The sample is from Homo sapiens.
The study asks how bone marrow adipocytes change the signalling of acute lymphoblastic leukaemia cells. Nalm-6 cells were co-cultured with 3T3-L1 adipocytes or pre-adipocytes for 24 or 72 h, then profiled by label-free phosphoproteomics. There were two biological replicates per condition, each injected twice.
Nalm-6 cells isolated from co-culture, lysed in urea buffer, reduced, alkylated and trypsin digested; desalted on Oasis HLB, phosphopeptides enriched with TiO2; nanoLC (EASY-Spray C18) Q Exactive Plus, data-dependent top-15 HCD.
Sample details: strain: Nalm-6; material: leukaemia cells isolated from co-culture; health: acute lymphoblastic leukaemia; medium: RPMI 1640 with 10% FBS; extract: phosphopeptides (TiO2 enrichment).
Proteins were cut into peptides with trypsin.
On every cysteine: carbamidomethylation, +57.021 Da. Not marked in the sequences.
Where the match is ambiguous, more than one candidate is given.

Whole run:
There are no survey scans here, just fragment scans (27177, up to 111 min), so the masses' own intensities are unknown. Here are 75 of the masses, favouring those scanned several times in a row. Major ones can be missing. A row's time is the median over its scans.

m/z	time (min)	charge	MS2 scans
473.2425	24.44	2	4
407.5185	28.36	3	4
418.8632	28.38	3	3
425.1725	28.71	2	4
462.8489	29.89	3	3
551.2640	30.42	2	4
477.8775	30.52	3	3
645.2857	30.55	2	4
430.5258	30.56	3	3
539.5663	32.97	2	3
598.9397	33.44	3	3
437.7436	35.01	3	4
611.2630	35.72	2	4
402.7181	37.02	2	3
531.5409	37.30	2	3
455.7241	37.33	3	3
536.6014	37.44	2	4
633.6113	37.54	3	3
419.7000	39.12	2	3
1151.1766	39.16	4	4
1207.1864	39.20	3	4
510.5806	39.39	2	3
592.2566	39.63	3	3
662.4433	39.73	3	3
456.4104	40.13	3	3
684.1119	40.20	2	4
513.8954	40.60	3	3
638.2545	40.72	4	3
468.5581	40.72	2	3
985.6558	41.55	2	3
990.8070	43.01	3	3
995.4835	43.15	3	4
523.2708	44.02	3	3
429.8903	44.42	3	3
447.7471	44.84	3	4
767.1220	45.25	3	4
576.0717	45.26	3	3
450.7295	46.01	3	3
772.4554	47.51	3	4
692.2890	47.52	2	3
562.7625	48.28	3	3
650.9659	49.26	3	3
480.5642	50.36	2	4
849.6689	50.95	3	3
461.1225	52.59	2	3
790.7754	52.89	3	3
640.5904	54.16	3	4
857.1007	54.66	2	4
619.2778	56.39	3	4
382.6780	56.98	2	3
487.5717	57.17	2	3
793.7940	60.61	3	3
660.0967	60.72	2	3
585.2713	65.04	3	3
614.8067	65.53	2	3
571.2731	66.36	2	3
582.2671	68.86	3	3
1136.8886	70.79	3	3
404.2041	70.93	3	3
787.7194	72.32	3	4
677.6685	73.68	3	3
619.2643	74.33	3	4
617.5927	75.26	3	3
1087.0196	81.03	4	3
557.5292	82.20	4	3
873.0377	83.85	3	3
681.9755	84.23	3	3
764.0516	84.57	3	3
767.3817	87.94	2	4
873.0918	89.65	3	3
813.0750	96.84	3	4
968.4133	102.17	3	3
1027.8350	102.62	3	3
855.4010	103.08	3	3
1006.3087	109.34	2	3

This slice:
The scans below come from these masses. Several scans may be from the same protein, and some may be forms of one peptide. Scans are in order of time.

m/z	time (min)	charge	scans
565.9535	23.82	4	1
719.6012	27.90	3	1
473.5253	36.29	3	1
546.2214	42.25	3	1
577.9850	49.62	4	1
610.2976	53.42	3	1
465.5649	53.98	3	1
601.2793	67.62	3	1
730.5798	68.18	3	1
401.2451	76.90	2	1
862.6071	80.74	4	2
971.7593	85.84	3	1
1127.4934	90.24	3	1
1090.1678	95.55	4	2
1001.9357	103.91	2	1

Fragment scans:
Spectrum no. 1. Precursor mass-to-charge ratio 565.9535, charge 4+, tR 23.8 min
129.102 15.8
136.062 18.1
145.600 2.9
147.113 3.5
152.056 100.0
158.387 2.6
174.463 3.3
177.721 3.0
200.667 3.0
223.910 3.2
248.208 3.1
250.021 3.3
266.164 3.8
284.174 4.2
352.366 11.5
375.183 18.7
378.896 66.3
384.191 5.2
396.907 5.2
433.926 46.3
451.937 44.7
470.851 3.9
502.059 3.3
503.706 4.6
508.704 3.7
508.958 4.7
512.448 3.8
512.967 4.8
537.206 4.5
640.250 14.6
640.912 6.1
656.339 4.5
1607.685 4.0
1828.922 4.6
Potential peptides:
  KDDSHS[+79.9663]AEDS[+79.9663]EDEKEDHK: speculative, 25%
  KDDS[+79.9663]HSAEDS[+79.9663]EDEKEDHK: speculative, 20%
  KDDS[+79.9663]HS[+79.9663]AEDSEDEKEDHK: speculative, 15%
Protein: Nuclear ubiquitous casein and cyclin-dependent kinase substrate 1 (NUCKS1, Q9H1E3), if the peptide is right
Ion assignments for the first candidate: {"129.102": "y1-18", "147.113": "y1", "284.174": "y2", "384.191": "y6-18(2+)", "656.339": "y5"}

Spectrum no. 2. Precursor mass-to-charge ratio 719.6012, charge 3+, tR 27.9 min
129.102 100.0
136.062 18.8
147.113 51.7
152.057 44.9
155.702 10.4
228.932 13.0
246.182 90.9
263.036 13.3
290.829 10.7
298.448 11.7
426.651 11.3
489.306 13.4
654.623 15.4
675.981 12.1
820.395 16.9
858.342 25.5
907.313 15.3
Potential peptides:
  SGKNS[+79.9663]QEDS[+79.9663]EDSEDKDVK: speculative, 20%
  S[+79.9663]GKNSQEDS[+79.9663]EDSEDKDVK: speculative, 15%
  S[+79.9663]GKNS[+79.9663]QEDSEDSEDKDVK: speculative, 15%
Protein: Nuclear ubiquitous casein and cyclin-dependent kinase substrate 1 (NUCKS1, Q9H1E3), if the peptide is right
Ion assignments for the first candidate: {"129.102": "y1-18", "147.113": "y1", "246.182": "y2", "489.306": "y4", "820.395": "y7", "907.313": "b16-98(2+)"}

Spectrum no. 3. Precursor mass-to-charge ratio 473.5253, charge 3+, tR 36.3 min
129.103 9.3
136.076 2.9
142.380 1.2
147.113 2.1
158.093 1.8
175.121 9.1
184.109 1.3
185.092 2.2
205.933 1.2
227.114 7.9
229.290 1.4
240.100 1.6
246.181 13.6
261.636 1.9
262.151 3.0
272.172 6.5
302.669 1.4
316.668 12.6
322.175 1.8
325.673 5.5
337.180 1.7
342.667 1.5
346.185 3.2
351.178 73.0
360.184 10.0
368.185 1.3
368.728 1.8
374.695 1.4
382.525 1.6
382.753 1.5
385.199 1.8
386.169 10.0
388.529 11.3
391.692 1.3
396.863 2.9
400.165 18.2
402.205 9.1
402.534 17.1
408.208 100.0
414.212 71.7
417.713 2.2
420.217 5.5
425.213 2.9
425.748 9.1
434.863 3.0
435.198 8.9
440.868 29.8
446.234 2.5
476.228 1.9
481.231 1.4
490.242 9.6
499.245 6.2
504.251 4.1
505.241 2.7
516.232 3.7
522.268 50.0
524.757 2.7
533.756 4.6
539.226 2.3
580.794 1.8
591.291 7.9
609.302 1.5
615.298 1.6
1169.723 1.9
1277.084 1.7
Potential peptides:
  S[+79.9663]RYSRS[+79.9663]PYSR: fair, 65%
  SRYS[+79.9663]RS[+79.9663]PYSR: speculative, 30%
Protein: Serine/arginine-rich splicing factor 8 (SRSF8, Q9BRL6)
Ion assignments for the first candidate: {"136.076": "immonium Y", "158.093": "y1-17", "175.121": "y1", "261.636": "y4(2+)", "262.151": "y2", "316.668": "b5-98(2+)", "400.165": "b6-98(2+)", "417.713": "y7-98(2+)", "425.213": "y3", "440.868": "parent-98(3+)", "476.228": "b4-98", "499.245": "y8-98(2+)", "504.251": "y4-18", "505.241": "y4-17", "522.268": "y4", "539.226": "y8-18(2+)", "591.291": "y5-98"}

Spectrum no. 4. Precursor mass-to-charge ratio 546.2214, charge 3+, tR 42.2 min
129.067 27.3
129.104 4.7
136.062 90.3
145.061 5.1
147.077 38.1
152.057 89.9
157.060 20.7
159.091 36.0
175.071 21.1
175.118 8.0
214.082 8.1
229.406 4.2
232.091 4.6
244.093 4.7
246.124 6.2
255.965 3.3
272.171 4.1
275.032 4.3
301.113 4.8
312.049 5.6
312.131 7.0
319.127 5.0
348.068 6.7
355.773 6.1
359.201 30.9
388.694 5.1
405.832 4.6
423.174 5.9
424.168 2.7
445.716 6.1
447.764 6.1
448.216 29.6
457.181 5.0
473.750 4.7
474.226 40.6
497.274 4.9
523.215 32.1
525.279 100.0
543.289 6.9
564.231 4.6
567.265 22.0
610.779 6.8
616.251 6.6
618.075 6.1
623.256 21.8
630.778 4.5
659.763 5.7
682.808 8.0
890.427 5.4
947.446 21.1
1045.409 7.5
Potential peptides:
  SSSGSWGNGGHPS[+79.9663]PSR: firm, 98%
Protein: Transcription factor 4 (TCF4, P15884)
Ion assignments: {"145.061": "SG internal", "147.077": "a2", "157.060": "b2-18", "159.091": "immonium W", "175.071": "b2", "175.118": "y1", "214.082": "SSG-18 internal", "232.091": "SSG internal", "244.093": "b3-18", "301.113": "b4-18", "312.131": "y5(2+)", "319.127": "b4", "359.201": "y3", "388.694": "y8-98(2+)", "445.716": "y9-98(2+)", "474.226": "y10-98(2+)", "523.215": "y10(2+)", "525.279": "y5-98", "567.265": "y11-98(2+)", "610.779": "y12-98(2+)", "616.251": "y11(2+)", "623.256": "y5", "659.763": "y12(2+)", "682.808": "y14-98(2+)", "890.427": "y9-98", "947.446": "y10-98", "1045.409": "y10"}

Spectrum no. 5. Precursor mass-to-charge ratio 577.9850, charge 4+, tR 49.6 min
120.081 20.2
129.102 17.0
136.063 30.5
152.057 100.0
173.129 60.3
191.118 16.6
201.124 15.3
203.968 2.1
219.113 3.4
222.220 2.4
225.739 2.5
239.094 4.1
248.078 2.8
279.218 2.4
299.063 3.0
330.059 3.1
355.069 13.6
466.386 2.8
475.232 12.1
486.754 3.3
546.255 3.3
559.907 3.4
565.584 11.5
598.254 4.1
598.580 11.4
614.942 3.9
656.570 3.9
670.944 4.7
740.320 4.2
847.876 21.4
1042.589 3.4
Potential peptides:
  SLAFDS[+79.9663]EHS[+79.9663]ADEKEKPCAK: tentative, 55%
Protein: Histone-lysine N-methyltransferase, H3 lysine-36 specific (NSD1, Q96L73), if the peptide is right
Ion assignments: {"120.081": "immonium F", "129.102": "y1-18", "173.129": "a2", "201.124": "b2", "475.232": "y4", "486.754": "y8-17(2+)", "740.320": "y12(2+)"}

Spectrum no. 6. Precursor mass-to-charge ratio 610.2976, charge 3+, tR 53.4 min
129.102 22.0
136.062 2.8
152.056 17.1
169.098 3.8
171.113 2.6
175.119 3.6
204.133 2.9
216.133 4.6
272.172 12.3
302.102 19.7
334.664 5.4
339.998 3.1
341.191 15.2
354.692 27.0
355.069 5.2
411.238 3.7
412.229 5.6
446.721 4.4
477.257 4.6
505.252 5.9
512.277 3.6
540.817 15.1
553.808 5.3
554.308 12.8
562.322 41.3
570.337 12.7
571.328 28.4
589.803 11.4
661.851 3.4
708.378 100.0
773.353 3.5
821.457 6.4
Potential peptides:
  MSKPGS[+79.9663]PGSVIPAQAHGK: tentative, 55%
  MSKPGSPGS[+79.9663]VIPAQAHGK: speculative, 20%
  MS[+79.9663]KPGSPGSVIPAQAHGK: speculative, 15%
Protein: Inactive histone-lysine N-methyltransferase 2E (KMT2E, Q8IZD2)
Ion assignments for the first candidate: {"129.102": "y1-18", "204.133": "y2", "341.191": "y3", "354.692": "y7(2+)", "411.238": "y8(2+)", "412.229": "y4", "505.252": "PAQAH internal", "708.378": "y7", "821.457": "y8"}

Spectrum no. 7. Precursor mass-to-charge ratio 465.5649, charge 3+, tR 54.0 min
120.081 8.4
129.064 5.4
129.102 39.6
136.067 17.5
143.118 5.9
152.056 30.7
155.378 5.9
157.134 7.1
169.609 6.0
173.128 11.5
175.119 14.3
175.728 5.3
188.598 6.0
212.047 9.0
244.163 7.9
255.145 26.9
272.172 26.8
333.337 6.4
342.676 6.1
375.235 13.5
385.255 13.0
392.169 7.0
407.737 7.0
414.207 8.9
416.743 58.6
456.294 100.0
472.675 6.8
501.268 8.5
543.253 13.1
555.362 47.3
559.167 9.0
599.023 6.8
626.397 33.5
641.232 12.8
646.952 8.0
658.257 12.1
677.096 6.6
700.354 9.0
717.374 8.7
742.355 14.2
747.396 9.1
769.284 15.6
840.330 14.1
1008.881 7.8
Potential peptides:
  RTS[+79.9663]SEQAVALPR: tentative, 40%
  RTSS[+79.9663]EQAVALPR: speculative, 30%
  RT[+79.9663]SSEQAVALPR: speculative, 25%
Protein: Nuclear factor of activated T-cells, cytoplasmic 4 (NFATC4, Q14934)
Ion assignments for the first candidate: {"175.119": "y1", "255.145": "y2-17", "272.172": "y2", "385.255": "y3", "414.207": "b4-98", "456.294": "y4", "543.253": "b5-98", "555.362": "y5", "626.397": "y6", "641.232": "b5", "742.355": "b7-98", "769.284": "b6", "840.330": "b7"}

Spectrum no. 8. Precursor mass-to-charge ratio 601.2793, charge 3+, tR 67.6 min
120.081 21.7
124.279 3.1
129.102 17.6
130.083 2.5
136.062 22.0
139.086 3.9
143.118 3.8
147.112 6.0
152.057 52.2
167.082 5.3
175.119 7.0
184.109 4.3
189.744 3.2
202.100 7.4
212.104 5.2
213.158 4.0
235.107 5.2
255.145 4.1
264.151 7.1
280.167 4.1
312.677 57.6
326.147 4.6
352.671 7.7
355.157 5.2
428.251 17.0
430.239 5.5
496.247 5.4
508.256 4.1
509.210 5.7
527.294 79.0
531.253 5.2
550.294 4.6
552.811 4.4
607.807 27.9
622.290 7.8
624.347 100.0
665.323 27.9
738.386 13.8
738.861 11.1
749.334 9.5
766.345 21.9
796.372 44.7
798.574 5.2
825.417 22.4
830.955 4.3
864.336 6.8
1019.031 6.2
Potential peptides:
  NS[+79.9663]PNNISGISNPPGTPR: good, 95%
Protein: Single-stranded DNA-binding protein 3 (SSBP3, Q9BWW4)
Ion assignments: {"175.119": "y1", "184.109": "PN-28 internal", "212.104": "PN internal", "255.145": "y2-17", "264.151": "y5(2+)", "312.677": "y6(2+)", "326.147": "PNN internal", "430.239": "y4", "509.210": "b5-98", "527.294": "y5", "622.290": "b6-98", "624.347": "y6", "738.386": "y7", "766.345": "b8-98", "825.417": "y8", "864.336": "b8"}

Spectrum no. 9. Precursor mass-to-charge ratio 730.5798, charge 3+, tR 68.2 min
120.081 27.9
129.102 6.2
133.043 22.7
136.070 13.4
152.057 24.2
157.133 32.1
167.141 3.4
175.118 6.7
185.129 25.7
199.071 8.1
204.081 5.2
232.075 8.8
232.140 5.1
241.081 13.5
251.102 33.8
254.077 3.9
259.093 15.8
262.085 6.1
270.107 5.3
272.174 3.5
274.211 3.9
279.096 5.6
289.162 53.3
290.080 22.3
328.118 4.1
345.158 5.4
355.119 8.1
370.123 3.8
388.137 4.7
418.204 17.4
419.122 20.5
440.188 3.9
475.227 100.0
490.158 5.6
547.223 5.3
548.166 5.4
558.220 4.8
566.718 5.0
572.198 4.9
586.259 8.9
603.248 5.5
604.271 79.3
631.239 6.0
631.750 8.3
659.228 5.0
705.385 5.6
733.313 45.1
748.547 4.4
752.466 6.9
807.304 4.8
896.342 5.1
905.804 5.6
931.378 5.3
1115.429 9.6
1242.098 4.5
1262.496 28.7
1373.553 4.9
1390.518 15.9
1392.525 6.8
Potential peptides:
  IACEEEFS[+79.9663]DS[+79.9663]EEEGEGGR: firm, 99%
Protein: Histone deacetylase 1 (HDAC1, Q13547)
Ion assignments: {"120.081": "immonium F", "133.043": "immonium C(cam)", "157.133": "a2", "175.118": "y1", "185.129": "b2", "204.081": "AC-28 internal", "232.075": "AC internal", "232.140": "y2", "241.081": "EE-18 internal", "259.093": "EE internal", "262.085": "CE-28 internal", "289.162": "y3", "290.080": "CE internal", "345.158": "b3", "370.123": "EEE-18 internal", "388.137": "EEE internal", "418.204": "y4", "419.122": "CEE internal", "475.227": "y5", "490.158": "ACEE internal", "548.166": "CEEE internal", "586.259": "y6-18", "603.248": "b5", "604.271": "y6", "733.313": "y7", "931.378": "y9-98"}

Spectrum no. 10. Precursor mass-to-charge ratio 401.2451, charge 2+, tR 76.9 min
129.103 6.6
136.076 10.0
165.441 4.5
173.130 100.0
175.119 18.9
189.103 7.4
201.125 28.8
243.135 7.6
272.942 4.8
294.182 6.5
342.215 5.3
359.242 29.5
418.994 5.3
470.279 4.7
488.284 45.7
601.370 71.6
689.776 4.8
Potential peptides:
  SLLELAR: fair, 80%
Protein: Nuclear autoantigenic sperm protein (NASP, P49321), if the peptide is right
Ion assignments: {"173.130": "a2", "175.119": "y1", "201.125": "b2", "243.135": "LE internal", "342.215": "y3-17", "359.242": "y3", "470.279": "y4-18", "488.284": "y4", "601.370": "y5"}

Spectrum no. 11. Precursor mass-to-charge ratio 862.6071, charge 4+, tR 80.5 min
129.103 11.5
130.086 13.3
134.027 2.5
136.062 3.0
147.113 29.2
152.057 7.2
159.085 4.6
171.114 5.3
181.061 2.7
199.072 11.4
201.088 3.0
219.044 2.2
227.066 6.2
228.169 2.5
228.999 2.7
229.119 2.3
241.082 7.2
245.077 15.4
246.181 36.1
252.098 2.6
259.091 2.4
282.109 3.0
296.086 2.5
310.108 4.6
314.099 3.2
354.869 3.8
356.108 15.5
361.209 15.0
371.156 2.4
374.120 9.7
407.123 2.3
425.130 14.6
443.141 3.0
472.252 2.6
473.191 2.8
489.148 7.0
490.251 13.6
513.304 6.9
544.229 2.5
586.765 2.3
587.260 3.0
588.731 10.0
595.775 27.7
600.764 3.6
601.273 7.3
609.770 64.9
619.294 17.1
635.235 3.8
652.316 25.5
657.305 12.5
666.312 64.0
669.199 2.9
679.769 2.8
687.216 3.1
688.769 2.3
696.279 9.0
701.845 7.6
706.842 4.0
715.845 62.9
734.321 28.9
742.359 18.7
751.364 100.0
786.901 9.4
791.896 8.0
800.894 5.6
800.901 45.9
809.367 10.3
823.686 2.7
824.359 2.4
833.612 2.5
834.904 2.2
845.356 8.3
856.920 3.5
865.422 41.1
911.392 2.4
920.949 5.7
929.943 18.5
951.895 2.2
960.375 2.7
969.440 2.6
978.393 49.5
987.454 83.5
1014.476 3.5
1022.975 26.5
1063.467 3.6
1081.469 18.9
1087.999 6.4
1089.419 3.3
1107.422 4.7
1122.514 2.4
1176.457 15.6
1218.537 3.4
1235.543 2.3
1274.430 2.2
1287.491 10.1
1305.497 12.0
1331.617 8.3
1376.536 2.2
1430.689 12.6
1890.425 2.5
Potential peptides: no confident match

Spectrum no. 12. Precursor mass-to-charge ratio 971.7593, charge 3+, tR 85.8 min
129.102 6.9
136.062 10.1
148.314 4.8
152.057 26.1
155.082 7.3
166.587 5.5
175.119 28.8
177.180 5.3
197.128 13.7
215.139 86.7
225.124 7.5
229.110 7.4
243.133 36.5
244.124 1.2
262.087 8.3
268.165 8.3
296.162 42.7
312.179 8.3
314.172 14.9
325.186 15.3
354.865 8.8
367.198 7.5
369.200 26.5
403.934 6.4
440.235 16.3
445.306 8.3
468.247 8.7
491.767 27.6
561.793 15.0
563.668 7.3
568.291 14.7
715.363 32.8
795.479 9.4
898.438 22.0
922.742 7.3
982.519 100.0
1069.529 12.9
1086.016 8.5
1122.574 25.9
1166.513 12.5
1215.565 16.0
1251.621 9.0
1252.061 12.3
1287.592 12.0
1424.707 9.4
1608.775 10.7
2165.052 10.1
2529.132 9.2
Potential peptides:
  EIAATCSGTEWGQSSGAAS[+79.9663]PGLFQAGHR: good, 90%
Protein: Protein numb homolog (NUMB, P49757)
Ion assignments: {"155.082": "PG internal", "175.119": "y1", "215.139": "a2", "225.124": "b2-18", "243.133": "b2", "262.087": "TC internal", "268.165": "PGL internal", "296.162": "b3-18", "312.179": "y2", "314.172": "b3", "367.198": "b4-18", "369.200": "y3", "440.235": "y4", "468.247": "b5-18", "491.767": "y9(2+)", "561.793": "y11-98(2+)", "568.291": "y5", "715.363": "y6", "898.438": "y18-98(2+)", "982.519": "y9", "1122.574": "y11-98", "1424.707": "y15-98"}

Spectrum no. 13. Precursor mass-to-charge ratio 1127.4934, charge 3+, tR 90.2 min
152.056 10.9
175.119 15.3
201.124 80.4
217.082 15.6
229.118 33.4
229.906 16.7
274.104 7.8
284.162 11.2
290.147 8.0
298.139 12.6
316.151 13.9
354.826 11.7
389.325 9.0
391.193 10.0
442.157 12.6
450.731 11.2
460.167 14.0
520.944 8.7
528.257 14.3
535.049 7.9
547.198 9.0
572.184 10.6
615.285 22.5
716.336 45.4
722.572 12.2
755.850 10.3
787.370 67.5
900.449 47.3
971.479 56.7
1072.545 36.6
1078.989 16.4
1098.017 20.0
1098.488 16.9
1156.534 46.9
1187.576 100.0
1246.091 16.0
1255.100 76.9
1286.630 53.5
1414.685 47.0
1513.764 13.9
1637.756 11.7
Potential peptides:
  DISEGGESPVVQS[+79.9663]DEEEVQVDTALATSHTDR: fair, 70%
  DISEGGES[+79.9663]PVVQSDEEEVQVDTALATSHTDR: speculative, 25%
Protein: Dysbindin (DTNBP1, Q96EV8)
Ion assignments for the first candidate: {"175.119": "y1", "201.124": "a2", "217.082": "SE internal", "229.118": "b2", "274.104": "SEG internal", "284.162": "SPV internal", "290.147": "y2", "298.139": "b3-18", "316.151": "b3", "391.193": "y3", "450.731": "y8(2+)", "528.257": "y4", "615.285": "y5", "716.336": "y6", "787.370": "y7", "900.449": "y8", "971.479": "y9", "1072.545": "y10", "1156.534": "y21-98(2+)", "1187.576": "y11", "1286.630": "y12", "1414.685": "y13", "1513.764": "y14"}

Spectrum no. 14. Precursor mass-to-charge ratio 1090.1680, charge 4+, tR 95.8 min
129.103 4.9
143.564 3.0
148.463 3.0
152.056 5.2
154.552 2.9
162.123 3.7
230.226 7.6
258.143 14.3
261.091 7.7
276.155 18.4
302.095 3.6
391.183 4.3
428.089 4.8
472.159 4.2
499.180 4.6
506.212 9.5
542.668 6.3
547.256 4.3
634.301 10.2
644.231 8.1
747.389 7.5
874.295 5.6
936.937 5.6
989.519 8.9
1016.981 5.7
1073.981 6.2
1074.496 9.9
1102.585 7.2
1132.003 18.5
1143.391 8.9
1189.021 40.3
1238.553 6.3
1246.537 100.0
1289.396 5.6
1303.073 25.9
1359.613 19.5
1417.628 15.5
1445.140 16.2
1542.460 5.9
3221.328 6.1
Potential peptides:
  MES[+79.9663]EGGADDS[+79.9663]AEEGDLLDDDDNEDRGDDQLELIKDDEK: good, 90%
Protein: Heterogeneous nuclear ribonucleoproteins C1/C2 (HNRNPC, P07910)
Ion assignments: {"129.103": "y1-18", "258.143": "y2-18", "261.091": "b2", "276.155": "y2", "391.183": "y3", "428.089": "b3", "506.212": "y4", "634.301": "y5", "644.231": "b7-98", "747.389": "y6", "874.295": "b9-98", "989.519": "y8", "1073.981": "y18(2+)", "1102.585": "y9", "1189.021": "y20(2+)", "1246.537": "y21(2+)", "1303.073": "y22(2+)", "1359.613": "y23(2+)", "1542.460": "b15-98"}

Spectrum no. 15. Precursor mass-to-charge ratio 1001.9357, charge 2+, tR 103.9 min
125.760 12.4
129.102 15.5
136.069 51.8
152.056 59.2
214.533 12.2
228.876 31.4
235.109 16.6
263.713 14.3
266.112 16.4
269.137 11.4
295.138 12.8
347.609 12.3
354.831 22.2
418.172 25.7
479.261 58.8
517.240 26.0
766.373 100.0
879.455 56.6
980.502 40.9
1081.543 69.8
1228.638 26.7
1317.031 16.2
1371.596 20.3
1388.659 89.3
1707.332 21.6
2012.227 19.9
Potential peptides:
  YAS[+79.9663]NVCFTTLGTEFGQK: firm, 99%
Protein: Sacsin (SACS, Q9NZJ4)
Ion assignments: {"129.102": "y1-18", "235.109": "b2", "418.172": "b4-98", "479.261": "y4", "517.240": "b5-98", "766.373": "y7", "879.455": "y8", "980.502": "y9", "1081.543": "y10", "1228.638": "y11", "1388.659": "y12"}

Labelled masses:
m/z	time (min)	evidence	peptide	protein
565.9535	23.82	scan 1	KDDSHS[+79.9663]AEDS[+79.9663]EDEKEDHK (only a guess)	NUCKS1, if the peptide is right
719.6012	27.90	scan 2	SGKNS[+79.9663]QEDS[+79.9663]EDSEDKDVK (only a guess)	NUCKS1, if the peptide is right
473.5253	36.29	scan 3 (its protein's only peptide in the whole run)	S[+79.9663]RYSRS[+79.9663]PYSR (site uncertain)	SRSF8 (rests on one peptide)
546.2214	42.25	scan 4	SSSGSWGNGGHPS[+79.9663]PSR	TCF4
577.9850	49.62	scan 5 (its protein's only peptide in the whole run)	SLAFDS[+79.9663]EHS[+79.9663]ADEKEKPCAK (uncertain)	NSD1, if the peptide is right (rests on one peptide)
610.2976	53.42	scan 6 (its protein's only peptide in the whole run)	MSKPGS[+79.9663]PGSVIPAQAHGK (site uncertain)	KMT2E (rests on one peptide)
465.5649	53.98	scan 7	RTS[+79.9663]SEQAVALPR (site uncertain)	NFATC4
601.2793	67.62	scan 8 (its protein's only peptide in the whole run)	NS[+79.9663]PNNISGISNPPGTPR	SSBP3 (rests on one peptide)
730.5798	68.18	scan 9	IACEEEFS[+79.9663]DS[+79.9663]EEEGEGGR	HDAC1
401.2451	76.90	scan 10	SLLELAR (uncertain)	NASP, if the peptide is right
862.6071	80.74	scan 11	unassigned	-
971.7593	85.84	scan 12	EIAATCSGTEWGQSSGAAS[+79.9663]PGLFQAGHR	NUMB
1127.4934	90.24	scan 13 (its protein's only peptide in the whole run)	DISEGGESPVVQS[+79.9663]DEEEVQVDTALATSHTDR (site uncertain)	DTNBP1 (rests on one peptide)
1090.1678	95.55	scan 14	MES[+79.9663]EGGADDS[+79.9663]AEEGDLLDDDDNEDRGDDQLELIKDDEK	HNRNPC
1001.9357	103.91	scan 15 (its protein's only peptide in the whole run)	YAS[+79.9663]NVCFTTLGTEFGQK	SACS (rests on one peptide)